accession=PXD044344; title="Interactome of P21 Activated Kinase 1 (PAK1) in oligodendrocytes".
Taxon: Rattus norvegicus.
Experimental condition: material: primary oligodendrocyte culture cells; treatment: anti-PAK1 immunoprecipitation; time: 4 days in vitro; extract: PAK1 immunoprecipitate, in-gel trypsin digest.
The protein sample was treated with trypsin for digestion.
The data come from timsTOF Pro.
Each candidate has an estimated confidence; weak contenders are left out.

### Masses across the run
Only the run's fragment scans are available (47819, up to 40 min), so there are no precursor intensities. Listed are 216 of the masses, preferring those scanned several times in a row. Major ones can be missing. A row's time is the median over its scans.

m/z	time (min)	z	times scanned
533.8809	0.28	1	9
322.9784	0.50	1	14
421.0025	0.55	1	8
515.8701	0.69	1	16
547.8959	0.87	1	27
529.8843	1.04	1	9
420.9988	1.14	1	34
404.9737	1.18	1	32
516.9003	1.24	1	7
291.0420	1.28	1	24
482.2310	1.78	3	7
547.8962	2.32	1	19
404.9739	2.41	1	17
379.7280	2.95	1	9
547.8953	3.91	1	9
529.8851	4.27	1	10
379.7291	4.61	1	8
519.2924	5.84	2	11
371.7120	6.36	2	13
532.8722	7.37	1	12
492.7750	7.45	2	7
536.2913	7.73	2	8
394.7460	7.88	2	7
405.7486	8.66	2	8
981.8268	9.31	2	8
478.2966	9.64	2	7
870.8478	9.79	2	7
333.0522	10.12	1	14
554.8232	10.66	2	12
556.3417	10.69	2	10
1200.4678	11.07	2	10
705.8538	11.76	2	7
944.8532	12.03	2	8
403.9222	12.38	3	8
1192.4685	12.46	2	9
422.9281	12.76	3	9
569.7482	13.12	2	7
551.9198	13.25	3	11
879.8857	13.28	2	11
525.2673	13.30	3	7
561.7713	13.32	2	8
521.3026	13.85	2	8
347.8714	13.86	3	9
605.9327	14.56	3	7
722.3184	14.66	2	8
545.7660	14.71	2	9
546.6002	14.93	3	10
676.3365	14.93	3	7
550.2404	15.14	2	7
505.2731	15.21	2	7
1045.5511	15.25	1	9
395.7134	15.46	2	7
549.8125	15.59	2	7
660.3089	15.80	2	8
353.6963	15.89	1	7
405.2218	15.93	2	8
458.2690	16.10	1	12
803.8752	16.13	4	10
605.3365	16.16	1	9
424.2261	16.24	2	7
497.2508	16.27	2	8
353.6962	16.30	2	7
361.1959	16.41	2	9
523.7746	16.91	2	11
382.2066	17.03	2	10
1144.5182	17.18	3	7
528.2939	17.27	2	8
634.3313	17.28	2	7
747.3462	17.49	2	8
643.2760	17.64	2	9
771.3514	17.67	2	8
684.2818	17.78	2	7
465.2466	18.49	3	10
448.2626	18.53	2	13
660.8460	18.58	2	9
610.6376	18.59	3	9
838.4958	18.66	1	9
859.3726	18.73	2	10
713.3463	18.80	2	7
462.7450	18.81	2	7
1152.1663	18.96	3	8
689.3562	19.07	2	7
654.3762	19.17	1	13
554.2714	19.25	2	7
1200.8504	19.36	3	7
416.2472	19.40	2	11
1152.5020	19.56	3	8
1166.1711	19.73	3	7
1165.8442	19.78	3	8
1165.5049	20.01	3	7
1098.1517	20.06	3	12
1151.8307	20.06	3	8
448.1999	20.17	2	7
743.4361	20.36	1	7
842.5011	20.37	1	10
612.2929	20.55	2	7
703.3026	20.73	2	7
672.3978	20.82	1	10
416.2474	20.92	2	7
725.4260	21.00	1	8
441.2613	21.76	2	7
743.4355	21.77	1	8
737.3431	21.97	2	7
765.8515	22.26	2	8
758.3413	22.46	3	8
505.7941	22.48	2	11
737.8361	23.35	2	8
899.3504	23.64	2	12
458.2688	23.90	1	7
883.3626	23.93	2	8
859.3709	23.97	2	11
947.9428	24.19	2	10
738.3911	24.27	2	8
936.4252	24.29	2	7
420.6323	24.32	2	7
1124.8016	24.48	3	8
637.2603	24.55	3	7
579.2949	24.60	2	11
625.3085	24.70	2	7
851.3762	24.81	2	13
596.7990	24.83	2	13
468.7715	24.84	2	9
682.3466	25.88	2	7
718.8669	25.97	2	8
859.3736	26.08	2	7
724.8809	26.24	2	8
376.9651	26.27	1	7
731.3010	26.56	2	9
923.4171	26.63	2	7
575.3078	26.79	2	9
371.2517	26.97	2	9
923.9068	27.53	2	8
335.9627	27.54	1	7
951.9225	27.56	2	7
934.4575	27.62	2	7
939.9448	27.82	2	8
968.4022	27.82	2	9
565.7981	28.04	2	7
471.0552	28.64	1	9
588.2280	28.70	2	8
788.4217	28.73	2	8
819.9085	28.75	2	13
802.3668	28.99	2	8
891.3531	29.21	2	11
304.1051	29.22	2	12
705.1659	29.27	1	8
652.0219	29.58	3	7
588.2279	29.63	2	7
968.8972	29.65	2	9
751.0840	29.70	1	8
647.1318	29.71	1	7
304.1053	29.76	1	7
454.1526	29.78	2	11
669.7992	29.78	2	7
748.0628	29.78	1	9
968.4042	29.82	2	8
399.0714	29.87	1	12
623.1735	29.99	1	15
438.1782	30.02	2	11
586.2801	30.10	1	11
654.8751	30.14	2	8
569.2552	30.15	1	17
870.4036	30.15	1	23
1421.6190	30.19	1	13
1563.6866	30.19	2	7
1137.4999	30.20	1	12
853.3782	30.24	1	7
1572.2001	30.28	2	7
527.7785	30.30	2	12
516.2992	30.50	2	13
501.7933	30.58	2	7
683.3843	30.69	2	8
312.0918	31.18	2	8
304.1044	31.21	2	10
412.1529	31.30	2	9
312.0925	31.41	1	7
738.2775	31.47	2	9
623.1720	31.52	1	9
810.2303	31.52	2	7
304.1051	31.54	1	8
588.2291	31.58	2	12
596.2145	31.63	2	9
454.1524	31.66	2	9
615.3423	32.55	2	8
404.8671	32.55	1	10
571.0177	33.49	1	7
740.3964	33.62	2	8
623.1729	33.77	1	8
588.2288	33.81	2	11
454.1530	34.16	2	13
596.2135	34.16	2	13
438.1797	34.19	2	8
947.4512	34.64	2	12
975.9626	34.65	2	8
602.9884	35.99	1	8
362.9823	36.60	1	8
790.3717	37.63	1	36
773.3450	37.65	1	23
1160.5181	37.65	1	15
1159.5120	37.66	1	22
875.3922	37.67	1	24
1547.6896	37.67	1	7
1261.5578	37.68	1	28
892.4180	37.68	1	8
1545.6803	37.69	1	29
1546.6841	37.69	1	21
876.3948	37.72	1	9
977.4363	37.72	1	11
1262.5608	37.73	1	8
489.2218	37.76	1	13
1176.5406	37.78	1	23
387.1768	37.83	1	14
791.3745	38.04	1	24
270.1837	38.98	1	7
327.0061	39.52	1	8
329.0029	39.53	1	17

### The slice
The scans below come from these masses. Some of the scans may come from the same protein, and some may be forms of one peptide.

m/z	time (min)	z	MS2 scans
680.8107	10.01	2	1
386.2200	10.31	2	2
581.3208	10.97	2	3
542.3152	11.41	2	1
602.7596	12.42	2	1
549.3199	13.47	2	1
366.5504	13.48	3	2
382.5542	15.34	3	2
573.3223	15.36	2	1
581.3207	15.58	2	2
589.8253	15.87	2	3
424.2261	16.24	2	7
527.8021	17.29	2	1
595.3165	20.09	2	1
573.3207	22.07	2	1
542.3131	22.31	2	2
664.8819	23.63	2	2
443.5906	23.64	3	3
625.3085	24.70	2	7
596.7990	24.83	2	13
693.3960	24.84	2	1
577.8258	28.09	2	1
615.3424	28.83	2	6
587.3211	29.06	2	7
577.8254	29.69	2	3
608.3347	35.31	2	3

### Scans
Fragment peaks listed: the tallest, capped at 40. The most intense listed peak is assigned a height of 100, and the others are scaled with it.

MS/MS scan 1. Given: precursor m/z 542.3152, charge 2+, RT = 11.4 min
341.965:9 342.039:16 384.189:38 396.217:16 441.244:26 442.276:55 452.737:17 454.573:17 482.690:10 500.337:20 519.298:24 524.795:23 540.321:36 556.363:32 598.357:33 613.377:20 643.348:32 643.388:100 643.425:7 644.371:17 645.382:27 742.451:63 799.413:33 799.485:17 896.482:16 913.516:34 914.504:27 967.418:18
Assignment: GINGVSPK[Carbamidomethyl]VR (moderate)
Protein: Large ribosomal subunit protein uL30 (Rpl7, P05426), if the peptide is right
Fragment matches: y4 at 556.363, y5 at 643.388, y6 at 742.451, y7 at 799.485, y8 at 913.516, b5 at 441.244, y3-NH3 at 442.276, y8-NH3 at 896.482

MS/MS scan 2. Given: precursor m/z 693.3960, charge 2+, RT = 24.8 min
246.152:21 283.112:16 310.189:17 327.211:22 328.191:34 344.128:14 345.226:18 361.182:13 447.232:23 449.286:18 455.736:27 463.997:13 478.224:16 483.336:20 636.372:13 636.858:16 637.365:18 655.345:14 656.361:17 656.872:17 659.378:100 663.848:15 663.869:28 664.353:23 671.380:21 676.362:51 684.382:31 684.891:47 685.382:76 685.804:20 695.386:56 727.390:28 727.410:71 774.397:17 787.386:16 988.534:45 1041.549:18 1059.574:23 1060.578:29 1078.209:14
Assignment: [Carbamidomethyl]-RIALTDNSLVAR (low)
Protein: Large ribosomal subunit protein uL30 (Rpl7, P05426), if the peptide is right
Fragment matches: y2 at 246.152, y3 at 345.226, y6 at 659.378, y7 at 774.397, y9 at 988.534, y10 at 1059.574, b2 at 327.211, b6 at 727.410, b9 at 1041.549, y3-NH3 at 328.191, b2-NH3 at 310.189, b8-H2O++ at 455.736, p-H2O++ at 684.382, p-NH3++ at 684.891, y10 iso1 at 1060.578

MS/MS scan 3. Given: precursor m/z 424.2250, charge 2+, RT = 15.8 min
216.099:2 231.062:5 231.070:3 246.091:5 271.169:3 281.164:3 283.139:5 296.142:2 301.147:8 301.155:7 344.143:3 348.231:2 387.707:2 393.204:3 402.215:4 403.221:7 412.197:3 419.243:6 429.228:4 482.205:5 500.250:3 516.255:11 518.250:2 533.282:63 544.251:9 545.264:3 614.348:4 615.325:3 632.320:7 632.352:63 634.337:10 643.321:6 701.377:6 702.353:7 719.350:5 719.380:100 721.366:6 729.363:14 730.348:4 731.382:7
Assignment: [Carbamidomethyl]-ASVNMLR (high)
Protein: Large ribosomal subunit protein uL30 (Rpl7, P05426)
Fragment matches: y3 at 419.243, y4 at 533.282, y5 at 632.352, y6 at 719.380, b2 at 216.099, y3-NH3 at 402.215, y4-NH3 at 516.255, y5-NH3 at 615.325, y6-H2O at 701.377, y6-NH3 at 702.353, int NM at 246.091, int SVN-H2O at 283.139, int SVN at 301.147

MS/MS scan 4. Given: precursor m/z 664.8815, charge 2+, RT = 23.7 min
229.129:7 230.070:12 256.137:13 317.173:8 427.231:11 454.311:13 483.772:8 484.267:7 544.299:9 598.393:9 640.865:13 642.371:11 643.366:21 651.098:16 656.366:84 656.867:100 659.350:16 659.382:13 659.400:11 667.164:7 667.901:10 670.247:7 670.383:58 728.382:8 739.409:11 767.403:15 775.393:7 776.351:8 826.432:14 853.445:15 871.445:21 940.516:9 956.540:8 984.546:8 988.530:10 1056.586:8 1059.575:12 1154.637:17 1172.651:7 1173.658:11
Assignment: RIALTDNSLVAR (very high)
Protein: Large ribosomal subunit protein uL30 (Rpl7, P05426)
Fragment matches: y6 at 659.382, y9 at 988.530, y10 at 1059.575, y11 at 1172.651, b4 at 454.311, b6 at 670.383, b8 at 871.445, b9 at 984.546, b11 at 1154.637, y2-NH3 at 229.129, b7-NH3 at 767.403, b8-H2O at 853.445, b8-H2O++ at 427.231, b9-H2O++ at 483.772, b9-NH3++ at 484.267, a9 at 956.540, p-NH3++ at 656.366, p-NH3++ iso1 at 656.867

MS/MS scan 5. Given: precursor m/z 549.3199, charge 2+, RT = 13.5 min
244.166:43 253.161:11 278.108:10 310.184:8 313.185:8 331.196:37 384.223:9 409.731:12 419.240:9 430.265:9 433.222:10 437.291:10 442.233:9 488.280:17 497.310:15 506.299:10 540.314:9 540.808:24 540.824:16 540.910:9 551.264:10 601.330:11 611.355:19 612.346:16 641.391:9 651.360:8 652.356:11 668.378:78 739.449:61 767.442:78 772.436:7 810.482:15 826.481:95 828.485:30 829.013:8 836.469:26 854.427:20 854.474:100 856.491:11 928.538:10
Assignment: [Carbamidomethyl]-IRGINGVSPK (moderate)
Protein: Large ribosomal subunit protein uL30 (Rpl7, P05426), if the peptide is right
Fragment matches: y2 at 244.166, y3 at 331.196, y4 at 430.265, y6 at 601.330, b4 at 497.310, b5 at 611.355, b6 at 668.378, b7 at 767.442, b7++ at 384.223, b8 at 854.474, y3-H2O at 313.185, b2-NH3 at 310.184, b6-NH3 at 651.360, b8-H2O at 836.469, b8-NH3++ at 419.240, a7 at 739.449, a8 at 826.481, p-H2O++ at 540.314, p-NH3++ at 540.808

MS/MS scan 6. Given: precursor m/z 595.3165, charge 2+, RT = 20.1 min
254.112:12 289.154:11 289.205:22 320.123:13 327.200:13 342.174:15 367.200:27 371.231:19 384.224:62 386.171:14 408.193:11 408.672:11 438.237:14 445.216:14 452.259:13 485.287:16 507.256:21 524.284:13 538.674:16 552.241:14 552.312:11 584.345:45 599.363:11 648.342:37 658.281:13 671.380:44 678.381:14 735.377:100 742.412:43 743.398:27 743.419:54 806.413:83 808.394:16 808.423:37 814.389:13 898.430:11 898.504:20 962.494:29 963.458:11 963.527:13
Assignment: LNK[Formyl]ASVNM[Oxidation]LR (low)
Protein: Large ribosomal subunit protein uL30 (Rpl7, P05426), if the peptide is right
Fragment matches: y5 at 648.342, y6 at 735.377, y7 at 806.413, y8 at 962.494, b3 at 384.224, y5-CH4SO at 584.345, y6-CH4SO at 671.380, y7-CH4SO at 742.412, y8-CH4SO at 898.504, b3-NH3 at 367.200, b4-NH3 at 438.237, b5-H2O at 524.284, int NK[Formyl]A at 342.174

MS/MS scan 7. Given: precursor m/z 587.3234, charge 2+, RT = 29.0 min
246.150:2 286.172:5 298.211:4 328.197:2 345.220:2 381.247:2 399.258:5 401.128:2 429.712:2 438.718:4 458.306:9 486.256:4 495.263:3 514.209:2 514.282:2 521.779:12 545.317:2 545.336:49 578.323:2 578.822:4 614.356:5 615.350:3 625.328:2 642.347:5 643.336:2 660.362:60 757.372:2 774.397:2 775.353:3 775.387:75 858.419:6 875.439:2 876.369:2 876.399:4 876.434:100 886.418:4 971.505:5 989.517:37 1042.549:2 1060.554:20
Assignment: IALTDN[Deamidated]SLVAR (very high)
Protein: Large ribosomal subunit protein uL30 (Rpl7, P05426)
Fragment matches: y3 at 345.220, y4 at 458.306, y5 at 545.336, y6 at 660.362, y7 at 775.387, y8 at 876.434, y8++ at 438.718, y9 at 989.517, y9++ at 495.263, y10 at 1060.554, b3 at 298.211, b4 at 399.258, b5 at 514.282, y3-NH3 at 328.197, y6-H2O at 642.347, y6-NH3 at 643.336, y7-H2O at 757.372, y8-H2O at 858.419, y8-H2O++ at 429.712, y9-H2O at 971.505, y9-H2O++ at 486.256, y10-H2O at 1042.549, y10-H2O++ at 521.779, b4-H2O at 381.247, p-H2O++ at 578.323, int ALT at 286.172

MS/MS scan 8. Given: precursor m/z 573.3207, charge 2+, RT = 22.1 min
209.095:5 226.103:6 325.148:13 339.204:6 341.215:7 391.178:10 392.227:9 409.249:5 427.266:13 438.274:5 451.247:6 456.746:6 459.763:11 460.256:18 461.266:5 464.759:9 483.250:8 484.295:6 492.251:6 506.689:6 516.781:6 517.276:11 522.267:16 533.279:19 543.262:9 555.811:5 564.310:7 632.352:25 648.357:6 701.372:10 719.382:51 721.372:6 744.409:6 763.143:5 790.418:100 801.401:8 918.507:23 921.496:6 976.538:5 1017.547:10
Relative to scan 3, this peptide measures about 298.19 Da heavier. Shared peaks include that scan's y4, y5 and y6.
Assignment: LNKASVNMLR (very high)
Protein: Large ribosomal subunit protein uL30 (Rpl7, P05426)
Fragment matches: y4 at 533.279, y5 at 632.352, y6 at 719.382, y7 at 790.418, y8 at 918.507, y8++ at 459.763, y9++ at 516.781, b4 at 427.266, y6-H2O at 701.372, y8-NH3++ at 451.247, b3-NH3 at 339.204, b4-H2O at 409.249, p-H2O++ at 564.310

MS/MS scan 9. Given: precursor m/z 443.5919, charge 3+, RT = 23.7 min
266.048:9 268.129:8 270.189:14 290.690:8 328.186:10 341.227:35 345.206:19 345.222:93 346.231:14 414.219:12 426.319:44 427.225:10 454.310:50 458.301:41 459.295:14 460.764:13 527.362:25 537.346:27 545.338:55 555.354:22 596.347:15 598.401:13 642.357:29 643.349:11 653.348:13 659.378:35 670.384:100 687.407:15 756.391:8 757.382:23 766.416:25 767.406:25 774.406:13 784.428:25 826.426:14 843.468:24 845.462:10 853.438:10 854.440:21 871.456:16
The same neutral mass as scan 4, at another charge and at about the same time. Recurring here: scan 4's b4, b6, b8 and y6.
Assignment: RIALTDNSLVAR (very high)
Protein: Large ribosomal subunit protein uL30 (Rpl7, P05426)
Fragment matches: y3 at 345.222, y4 at 458.301, y5 at 545.338, y6 at 659.378, y7 at 774.406, b2 at 270.189, b3 at 341.227, b4 at 454.310, b5 at 555.354, b6 at 670.384, b7 at 784.428, b8 at 871.456, y6-NH3 at 642.357, y7-H2O at 756.391, y7-NH3 at 757.382, b5-H2O at 537.346, b7-H2O at 766.416, b7-NH3 at 767.406, b8-H2O at 853.438, b8-H2O++ at 427.225, a4 at 426.319, a5 at 527.362, a8 at 843.468

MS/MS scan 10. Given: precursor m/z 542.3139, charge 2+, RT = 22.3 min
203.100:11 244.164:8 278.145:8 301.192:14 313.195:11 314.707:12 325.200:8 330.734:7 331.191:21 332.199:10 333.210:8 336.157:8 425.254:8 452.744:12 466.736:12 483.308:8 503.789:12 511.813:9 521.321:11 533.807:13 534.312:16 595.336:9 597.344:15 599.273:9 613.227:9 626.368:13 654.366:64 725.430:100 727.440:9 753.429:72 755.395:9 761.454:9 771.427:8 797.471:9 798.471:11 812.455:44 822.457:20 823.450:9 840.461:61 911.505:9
Assignment: [Carbamyl]-IRGINGVSPK (moderate)
Protein: Large ribosomal subunit protein uL30 (Rpl7, P05426), if the peptide is right
Fragment matches: y2 at 244.164, y3 at 331.191, y8 at 771.427, b2 at 313.195, b5 at 597.344, b6 at 654.366, b7 at 753.429, b8 at 840.461, b8-H2O at 822.457, a6 at 626.368, a7 at 725.430

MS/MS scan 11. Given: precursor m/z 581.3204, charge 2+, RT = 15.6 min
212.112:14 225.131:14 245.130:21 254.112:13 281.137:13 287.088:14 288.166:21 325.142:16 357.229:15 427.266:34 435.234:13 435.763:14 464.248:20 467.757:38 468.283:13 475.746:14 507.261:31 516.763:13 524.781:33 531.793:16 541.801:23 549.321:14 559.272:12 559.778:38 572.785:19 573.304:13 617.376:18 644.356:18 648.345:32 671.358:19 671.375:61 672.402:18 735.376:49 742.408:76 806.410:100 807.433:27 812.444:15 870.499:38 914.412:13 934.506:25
Against scan 8, the neutral mass is about 16.00 Da heavier. The peaks in common include that scan's b4. Shifted by that mass, divided by the ion's charge: scan 8's y5 to 648.345, y6 to 735.376, y7 to 806.410, y8 to 934.506, y8++ to 467.757.
Assignment: LNKASVNM[Oxidation]LR (very high)
Protein: Large ribosomal subunit protein uL30 (Rpl7, P05426)
Fragment matches: y3 at 435.234, y5 at 648.345, y6 at 735.376, y7 at 806.410, y8 at 934.506, y8++ at 467.757, y9++ at 524.781, b4 at 427.266, y6-CH4SO at 671.375, p-CH4SO++ at 549.321

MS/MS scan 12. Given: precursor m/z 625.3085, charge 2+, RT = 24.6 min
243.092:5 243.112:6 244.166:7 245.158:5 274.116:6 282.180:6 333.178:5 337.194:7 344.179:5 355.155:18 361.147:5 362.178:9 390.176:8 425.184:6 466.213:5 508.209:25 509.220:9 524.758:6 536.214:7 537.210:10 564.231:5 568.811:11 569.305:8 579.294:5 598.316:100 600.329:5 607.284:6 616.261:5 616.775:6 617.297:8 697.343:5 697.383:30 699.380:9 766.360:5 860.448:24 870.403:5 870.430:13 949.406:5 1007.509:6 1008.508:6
Assignment: AGNFYVPAE[Carbamidomethyl]PK (moderate)
Protein: Large ribosomal subunit protein uL30 (Rpl7, P05426), if the peptide is right
Fragment matches: y2 at 244.166, y5 at 598.316, y6 at 697.383, y7 at 860.448, y8 at 1007.509, b3 at 243.112, b4 at 390.176, b5-NH3 at 536.214, int NFY at 425.184, y8 iso1 at 1008.508

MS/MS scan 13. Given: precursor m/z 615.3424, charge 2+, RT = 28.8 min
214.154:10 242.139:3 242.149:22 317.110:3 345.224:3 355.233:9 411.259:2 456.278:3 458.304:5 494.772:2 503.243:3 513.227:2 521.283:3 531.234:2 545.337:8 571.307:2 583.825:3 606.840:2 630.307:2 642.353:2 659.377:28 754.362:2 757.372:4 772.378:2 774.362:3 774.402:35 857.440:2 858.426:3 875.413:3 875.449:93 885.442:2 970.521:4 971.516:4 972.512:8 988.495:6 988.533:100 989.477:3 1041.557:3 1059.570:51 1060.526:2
Compared with scan 7, this peptide measures about 56.04 Da heavier. The peaks in common include that scan's y3, y4 and y5.
Assignment: [Carbamidomethyl]-IALTDNSLVAR (high)
Protein: Large ribosomal subunit protein uL30 (Rpl7, P05426)
Fragment matches: y3 at 345.224, y4 at 458.304, y5 at 545.337, y6 at 659.377, y7 at 774.402, y8 at 875.449, y9 at 988.533, y9++ at 494.772, y10 at 1059.570, b2 at 242.149, b3 at 355.233, b4 at 456.278, b5 at 571.307, b7 at 772.378, y6-NH3 at 642.353, y7-NH3 at 757.372, y8-H2O at 857.440, y8-NH3 at 858.426, y9-H2O at 970.521, y9-NH3 at 971.516, y10-H2O at 1041.557, y10-H2O++ at 521.283, b7-H2O at 754.362, a2 at 214.154

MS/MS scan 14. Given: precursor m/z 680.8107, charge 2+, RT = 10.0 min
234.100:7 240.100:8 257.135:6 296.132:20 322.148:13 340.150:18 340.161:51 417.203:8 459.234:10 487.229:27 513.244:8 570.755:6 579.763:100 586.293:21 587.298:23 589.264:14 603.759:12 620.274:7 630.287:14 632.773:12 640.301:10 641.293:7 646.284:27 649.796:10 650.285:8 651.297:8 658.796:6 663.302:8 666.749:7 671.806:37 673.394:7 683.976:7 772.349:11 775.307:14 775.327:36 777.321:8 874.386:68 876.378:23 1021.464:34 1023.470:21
Assignment: TTHFVEGGDAGNR (very high)
Protein: Large ribosomal subunit protein uL30 (Rpl7, P05426)
Fragment matches: y6 at 589.264, y7 at 646.284, y8 at 775.327, y9 at 874.386, y10 at 1021.464, y11++ at 579.763, y12++ at 630.287, b3 at 340.161, b4 at 487.229, b5 at 586.293, b7 at 772.349, y11-H2O++ at 570.755, b3-H2O at 322.148, a4 at 459.234, p-H2O++ at 671.806, int HFVE at 513.244

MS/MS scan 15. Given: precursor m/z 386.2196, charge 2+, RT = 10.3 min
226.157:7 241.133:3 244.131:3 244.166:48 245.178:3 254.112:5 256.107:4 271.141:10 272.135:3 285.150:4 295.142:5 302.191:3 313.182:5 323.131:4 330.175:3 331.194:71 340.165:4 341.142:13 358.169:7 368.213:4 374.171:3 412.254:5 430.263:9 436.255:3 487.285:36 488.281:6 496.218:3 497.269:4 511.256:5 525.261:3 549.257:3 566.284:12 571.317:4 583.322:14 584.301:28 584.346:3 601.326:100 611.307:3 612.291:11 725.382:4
Assignment: GINGVSPK (very high)
Protein: Large ribosomal subunit protein uL30 (Rpl7, P05426)
Fragment matches: y2 at 244.166, y3 at 331.194, y4 at 430.263, y5 at 487.285, y6 at 601.326, b3 at 285.150, y3-H2O at 313.182, y4-H2O at 412.254, y6-H2O at 583.322, y6-NH3 at 584.301, b6-NH3 at 511.256, int NGV at 271.141, int NGVS at 358.169

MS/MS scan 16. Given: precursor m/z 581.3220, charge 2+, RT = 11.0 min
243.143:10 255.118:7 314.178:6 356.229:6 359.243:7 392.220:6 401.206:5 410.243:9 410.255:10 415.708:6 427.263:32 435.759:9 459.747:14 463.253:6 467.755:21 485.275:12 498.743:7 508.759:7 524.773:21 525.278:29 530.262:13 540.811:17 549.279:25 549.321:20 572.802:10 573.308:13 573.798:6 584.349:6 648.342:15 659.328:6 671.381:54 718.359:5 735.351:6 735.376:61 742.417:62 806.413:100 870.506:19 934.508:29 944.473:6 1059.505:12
The same precursor as scan 11, but 5 min earlier. The peaks in common include scan 11's b4, y5, y6, y7, y8, y8++ and y9++.
Assignment: LNKASVNM[Oxidation]LR (very high)
Protein: Large ribosomal subunit protein uL30 (Rpl7, P05426)
Fragment matches: y4 at 549.279, y5 at 648.342, y6 at 735.376, y7 at 806.413, y8 at 934.508, y8++ at 467.755, y9++ at 524.773, b3 at 356.229, b4 at 427.263, y5-CH4SO at 584.349, y6-CH4SO at 671.381, y6-NH3 at 718.359, y7-CH4SO at 742.417, y8-CH4SO at 870.506, y8-CH4SO++ at 435.759, b4-NH3 at 410.243, p-CH4SO++ at 549.321, p-NH3++ at 572.802, int NK at 243.143, int NKA at 314.178, p-NH3++ iso1 at 573.308

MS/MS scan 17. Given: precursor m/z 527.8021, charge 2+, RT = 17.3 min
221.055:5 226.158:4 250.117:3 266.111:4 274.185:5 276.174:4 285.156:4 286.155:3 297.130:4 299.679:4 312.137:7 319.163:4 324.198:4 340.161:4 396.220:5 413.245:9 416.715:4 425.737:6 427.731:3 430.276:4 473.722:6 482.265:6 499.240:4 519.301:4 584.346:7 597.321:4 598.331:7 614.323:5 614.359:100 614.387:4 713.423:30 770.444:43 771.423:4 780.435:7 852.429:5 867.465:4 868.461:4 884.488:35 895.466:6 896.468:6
Relative to scan 15, the neutral mass is about 283.16 Da heavier. Recurring here: that scan's b3. Shifted by that mass: that scan's y3 to 614.359 (y5 here), y4 to 713.423 (y6 here), y5 to 770.444 (y7 here), y6 to 884.488 (y8 here).
Assignment: GINGVSPK[Formyl]VR (high)
Protein: Large ribosomal subunit protein uL30 (Rpl7, P05426)
Fragment matches: y2 at 274.185, y3 at 430.276, y5 at 614.359, y6 at 713.423, y7 at 770.444, y8 at 884.488, b3 at 285.156, y3-NH3 at 413.245, y8-NH3 at 867.465, y8-NH3 iso1 at 868.461

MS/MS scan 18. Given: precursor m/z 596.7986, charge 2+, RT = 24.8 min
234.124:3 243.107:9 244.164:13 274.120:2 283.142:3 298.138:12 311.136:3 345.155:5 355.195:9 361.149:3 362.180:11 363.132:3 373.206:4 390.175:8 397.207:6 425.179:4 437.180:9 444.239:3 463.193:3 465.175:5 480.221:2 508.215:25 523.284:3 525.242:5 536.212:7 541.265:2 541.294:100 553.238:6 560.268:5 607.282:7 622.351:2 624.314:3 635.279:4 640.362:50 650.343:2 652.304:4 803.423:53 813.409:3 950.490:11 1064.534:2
Assignment: AGNFYVPAEPK (very high)
Protein: Large ribosomal subunit protein uL30 (Rpl7, P05426)
Fragment matches: y2 at 244.164, y3 at 373.206, y4 at 444.239, y5 at 541.294, y6 at 640.362, y7 at 803.423, y8 at 950.490, y9 at 1064.534, b3 at 243.107, b4 at 390.175, b5 at 553.238, b6 at 652.304, y3-H2O at 355.195, y5-H2O at 523.284, y6-H2O at 622.351, b5-NH3 at 536.212, b6-NH3 at 635.279, a4 at 362.180, a5 at 525.242, a6 at 624.314, int FY-CO at 283.142, int PAE at 298.138, int FY at 311.136, int VPAE at 397.207, int NFY at 425.179

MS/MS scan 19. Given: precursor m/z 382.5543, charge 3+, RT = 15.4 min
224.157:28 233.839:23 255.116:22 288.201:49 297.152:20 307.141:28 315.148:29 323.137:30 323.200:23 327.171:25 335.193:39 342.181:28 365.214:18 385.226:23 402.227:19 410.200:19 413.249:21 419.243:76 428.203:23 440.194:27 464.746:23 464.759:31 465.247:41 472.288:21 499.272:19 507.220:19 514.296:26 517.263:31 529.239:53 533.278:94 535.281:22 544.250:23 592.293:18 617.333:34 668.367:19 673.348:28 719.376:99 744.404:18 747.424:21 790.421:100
Same neutral mass as scan 8, at another charge, but 7 min earlier. Recurring here: scan 8's y4, y6 and y7.
Assignment: LNKASVNMLR (high)
Protein: Large ribosomal subunit protein uL30 (Rpl7, P05426)
Fragment matches: y2 at 288.201, y3 at 419.243, y4 at 533.278, y6 at 719.376, y7 at 790.421, b5 at 514.296

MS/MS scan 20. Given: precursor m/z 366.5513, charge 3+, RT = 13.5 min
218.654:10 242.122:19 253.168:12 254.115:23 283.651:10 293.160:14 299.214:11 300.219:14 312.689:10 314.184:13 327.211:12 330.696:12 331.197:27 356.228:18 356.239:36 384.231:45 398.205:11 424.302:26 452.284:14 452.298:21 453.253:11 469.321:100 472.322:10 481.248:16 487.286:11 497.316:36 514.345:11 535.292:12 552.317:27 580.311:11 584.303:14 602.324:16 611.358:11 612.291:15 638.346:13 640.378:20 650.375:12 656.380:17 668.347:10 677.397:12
Relative to scan 15, the neutral mass is about 326.21 Da heavier. Shared peaks include scan 15's y3 and y5. Moved by the same mass: scan 15's b3 to 611.358 (b5 here).
Assignment: [Carbamidomethyl]-IRGINGVSPK (low)
Protein: Large ribosomal subunit protein uL30 (Rpl7, P05426), if the peptide is right
Fragment matches: y3 at 331.197, y5 at 487.286, b2 at 327.211, b3 at 384.231, b4 at 497.316, b5 at 611.358, y6-NH3 at 584.303, b6-H2O at 650.375, a2 at 299.214, a3 at 356.239, a4 at 469.321

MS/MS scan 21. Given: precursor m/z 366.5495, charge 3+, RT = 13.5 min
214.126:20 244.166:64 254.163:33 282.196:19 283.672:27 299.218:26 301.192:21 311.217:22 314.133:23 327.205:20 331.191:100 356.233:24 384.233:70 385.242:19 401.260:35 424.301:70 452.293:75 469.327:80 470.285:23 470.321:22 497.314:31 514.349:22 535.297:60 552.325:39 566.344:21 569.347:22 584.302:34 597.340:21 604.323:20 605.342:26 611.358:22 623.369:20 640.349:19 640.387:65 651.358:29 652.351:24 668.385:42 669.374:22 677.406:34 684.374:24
Against scan 15, the neutral mass is about 326.20 Da heavier. Shared peaks include scan 15's y2 and y3. Shifted by that mass: scan 15's b3 to 611.358 (b5 here).
Assignment: [Carbamidomethyl]-IRGINGVSPK (low)
Protein: Large ribosomal subunit protein uL30 (Rpl7, P05426), if the peptide is right
Fragment matches: y2 at 244.166, y3 at 331.191, b2 at 327.205, b3 at 384.233, b4 at 497.314, b5 at 611.358, b6 at 668.385, y6-NH3 at 584.302, b6-NH3 at 651.358, a2 at 299.218, a3 at 356.233, a6 at 640.387

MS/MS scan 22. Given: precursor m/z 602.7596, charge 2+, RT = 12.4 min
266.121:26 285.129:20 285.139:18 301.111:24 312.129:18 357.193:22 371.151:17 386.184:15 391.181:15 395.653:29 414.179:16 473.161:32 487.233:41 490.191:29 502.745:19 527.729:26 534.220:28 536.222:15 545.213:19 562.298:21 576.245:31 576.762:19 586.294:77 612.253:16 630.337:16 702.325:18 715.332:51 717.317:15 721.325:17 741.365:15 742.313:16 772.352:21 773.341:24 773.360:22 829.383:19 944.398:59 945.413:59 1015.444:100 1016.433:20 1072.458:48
Against scan 14, the neutral mass is about 156.10 Da lighter. Shared peaks include that scan's b4, b5 and b7. Shifted by that mass: that scan's y7 to 490.191 (y6 here).
Assignment: TTHFVEGGDAGN (very high)
Protein: Large ribosomal subunit protein uL30 (Rpl7, P05426)
Fragment matches: y6 at 490.191, b4 at 487.233, b5 at 586.294, b6 at 715.332, b7 at 772.352, b8 at 829.383, b9 at 944.398, b10 at 1015.444, b11 at 1072.458, y6-NH3 at 473.161, b11-H2O++ at 527.729, int GGDA at 301.111

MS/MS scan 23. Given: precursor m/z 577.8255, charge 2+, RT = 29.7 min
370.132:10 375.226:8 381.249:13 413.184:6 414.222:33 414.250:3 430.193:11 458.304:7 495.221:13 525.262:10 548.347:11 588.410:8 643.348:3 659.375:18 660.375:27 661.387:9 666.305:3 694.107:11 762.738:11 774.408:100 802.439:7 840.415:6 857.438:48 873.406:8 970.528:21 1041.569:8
Against scan 13, the neutral mass is about 75.03 Da lighter. The peaks in common include that scan's y4, y6 and y7. Moved by the same mass: scan 13's b4 to 381.249.
Assignment: IALT[Dehydrated]DNSLVAR (high)
Protein: Large ribosomal subunit protein uL30 (Rpl7, P05426)
Fragment matches: y4 at 458.304, y6 at 659.375, y7 at 774.408, y8 at 857.438, y9 at 970.528, y10 at 1041.569, b4 at 381.249, y8-NH3 at 840.415, int DNSL at 430.193

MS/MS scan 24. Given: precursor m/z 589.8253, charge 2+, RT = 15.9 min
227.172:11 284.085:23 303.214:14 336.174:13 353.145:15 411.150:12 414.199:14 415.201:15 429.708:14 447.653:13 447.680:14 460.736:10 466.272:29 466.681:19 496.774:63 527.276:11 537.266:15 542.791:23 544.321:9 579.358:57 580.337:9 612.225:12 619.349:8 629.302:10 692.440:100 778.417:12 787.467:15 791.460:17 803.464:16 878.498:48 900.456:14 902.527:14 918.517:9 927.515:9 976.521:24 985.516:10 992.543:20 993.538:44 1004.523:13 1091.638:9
Assignment: SVNE[Carbamidomethyl]LIYKR (high)
Protein: Large ribosomal subunit protein uL30 (Rpl7, P05426)
Fragment matches: y2 at 303.214, y3 at 466.272, y4 at 579.358, y5 at 692.440, y6 at 878.498, y7 at 992.543, y7++ at 496.774, b8 at 1004.523, int LI at 227.172, int NE[Carbamidomethyl]LI at 527.276

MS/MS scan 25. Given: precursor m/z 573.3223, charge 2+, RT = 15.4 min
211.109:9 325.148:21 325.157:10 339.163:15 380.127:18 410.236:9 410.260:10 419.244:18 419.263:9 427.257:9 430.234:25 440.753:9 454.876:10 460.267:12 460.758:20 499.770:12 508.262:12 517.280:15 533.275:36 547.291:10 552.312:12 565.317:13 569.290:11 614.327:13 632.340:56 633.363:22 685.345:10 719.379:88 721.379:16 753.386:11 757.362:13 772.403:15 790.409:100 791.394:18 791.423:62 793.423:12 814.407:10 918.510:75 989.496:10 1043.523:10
Same precursor as scan 8, but 7 min earlier. Recurring here: scan 8's y6, y7 and y8.
Assignment: LNKASVNMLR (high)
Protein: Large ribosomal subunit protein uL30 (Rpl7, P05426)
Fragment matches: y3 at 419.244, y6 at 719.379, y7 at 790.409, y8 at 918.510, y7-H2O at 772.403, y9-NH3++ at 508.262, b2-NH3 at 211.109, b4-NH3 at 410.236

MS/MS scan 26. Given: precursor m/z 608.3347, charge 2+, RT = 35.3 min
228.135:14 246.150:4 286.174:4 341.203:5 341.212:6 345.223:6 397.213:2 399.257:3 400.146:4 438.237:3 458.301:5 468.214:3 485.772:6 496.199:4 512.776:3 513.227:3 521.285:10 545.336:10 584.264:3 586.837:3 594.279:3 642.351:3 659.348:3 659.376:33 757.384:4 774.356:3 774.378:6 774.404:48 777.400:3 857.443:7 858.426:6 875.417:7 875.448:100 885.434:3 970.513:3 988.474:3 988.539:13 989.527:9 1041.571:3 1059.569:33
Relative to scan 13, the neutral mass is about 14.02 Da lighter. Recurring here: that scan's y3, y4, y5, y6, y7, y8, y9 and y10. Moved by the same mass: that scan's b2 to 228.135, b3 to 341.212.
Assignment: [Carbamyl]-IALTDNSLVAR (high)
Protein: Large ribosomal subunit protein uL30 (Rpl7, P05426)
Fragment matches: y2 at 246.150, y3 at 345.223, y4 at 458.301, y5 at 545.336, y6 at 659.376, y7 at 774.404, y8 at 875.448, y8++ at 438.237, y9 at 988.539, y10 at 1059.569, b2 at 228.135, b3 at 341.212, b9 at 970.513, b10 at 1041.571, y6-NH3 at 642.351, y7-NH3 at 757.384, y8-H2O at 857.443, y8-NH3 at 858.426, y9-H2O++ at 485.772, y10-H2O++ at 521.285, int ALT at 286.174

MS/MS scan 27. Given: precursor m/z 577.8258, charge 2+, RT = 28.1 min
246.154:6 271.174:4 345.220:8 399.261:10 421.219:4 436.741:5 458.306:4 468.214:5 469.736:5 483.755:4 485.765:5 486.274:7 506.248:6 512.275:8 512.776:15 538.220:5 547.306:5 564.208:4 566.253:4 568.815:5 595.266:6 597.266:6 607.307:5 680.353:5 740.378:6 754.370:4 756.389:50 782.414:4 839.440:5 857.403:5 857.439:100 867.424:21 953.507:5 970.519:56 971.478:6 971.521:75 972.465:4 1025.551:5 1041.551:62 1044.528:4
The same precursor as scan 23, but 2 min earlier. A modification may sit on another residue here, which would move the fragments between the two sites. Shared peaks include scan 23's y4, y8, y9 and y10.
Assignment: IALTD[Dehydrated]NSLVAR (low); else IALTDNS[Dehydrated]LVAR (very low)
The peaks do not settle the modification site.
Protein: Large ribosomal subunit protein uL30 (Rpl7, P05426)
Fragment matches (top candidate): y2 at 246.154, y3 at 345.220, y4 at 458.306, y7 at 756.389, y8 at 857.439, y9 at 970.519, y9++ at 485.765, y10 at 1041.551, b4 at 399.261, y8-H2O at 839.440, y9-NH3 at 953.507, y10-H2O++ at 512.275, y10-NH3++ at 512.776, p-H2O++ at 568.815

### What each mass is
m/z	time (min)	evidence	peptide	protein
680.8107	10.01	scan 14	TTHFVEGGDAGNR	Rpl7
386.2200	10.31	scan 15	GINGVSPK	Rpl7
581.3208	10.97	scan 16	LNKASVNM[Oxidation]LR	Rpl7
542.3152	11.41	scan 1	GINGVSPK[Carbamidomethyl]VR (uncertain)	Rpl7, if the peptide is right
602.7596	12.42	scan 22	TTHFVEGGDAGN	Rpl7
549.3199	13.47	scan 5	[Carbamidomethyl]-IRGINGVSPK (uncertain)	Rpl7, if the peptide is right
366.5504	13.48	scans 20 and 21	[Carbamidomethyl]-IRGINGVSPK (uncertain)	Rpl7, if the peptide is right
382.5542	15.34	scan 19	LNKASVNMLR	Rpl7
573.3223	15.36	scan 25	LNKASVNMLR	Rpl7
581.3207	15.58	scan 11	LNKASVNM[Oxidation]LR	Rpl7
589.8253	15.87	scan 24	SVNE[Carbamidomethyl]LIYKR	Rpl7
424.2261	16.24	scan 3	[Carbamidomethyl]-ASVNMLR	Rpl7
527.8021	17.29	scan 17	GINGVSPK[Formyl]VR	Rpl7
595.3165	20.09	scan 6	LNK[Formyl]ASVNM[Oxidation]LR (only a guess)	Rpl7, if the peptide is right
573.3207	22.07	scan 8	LNKASVNMLR	Rpl7
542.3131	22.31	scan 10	[Carbamyl]-IRGINGVSPK (uncertain)	Rpl7, if the peptide is right
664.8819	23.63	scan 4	RIALTDNSLVAR	Rpl7
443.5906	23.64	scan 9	RIALTDNSLVAR	Rpl7
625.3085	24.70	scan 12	AGNFYVPAE[Carbamidomethyl]PK (uncertain)	Rpl7, if the peptide is right
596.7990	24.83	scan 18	AGNFYVPAEPK	Rpl7
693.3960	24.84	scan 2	[Carbamidomethyl]-RIALTDNSLVAR (only a guess)	Rpl7, if the peptide is right
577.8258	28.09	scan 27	IALTD[Dehydrated]NSLVAR (site uncertain)	Rpl7
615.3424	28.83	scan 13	[Carbamidomethyl]-IALTDNSLVAR	Rpl7
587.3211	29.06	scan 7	IALTDN[Deamidated]SLVAR	Rpl7
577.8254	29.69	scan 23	IALT[Dehydrated]DNSLVAR	Rpl7
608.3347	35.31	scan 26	[Carbamyl]-IALTDNSLVAR	Rpl7

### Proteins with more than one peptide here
- Scans 3, 4, 7, 8, 9, 11, 13, 14, 15, 16, 17, 18, 19, 22, 23, 24, 25, 26 and 27: 10 peptides of Large ribosomal subunit protein uL30 (Rpl7, P05426). These scans cover residues 90-100, 109-118, 137-146, 161-169, 178-189 and 236-248 of its 260 residues. Scans 1, 2, 5, 6, 10, 12, 20 and 21 may belong here too.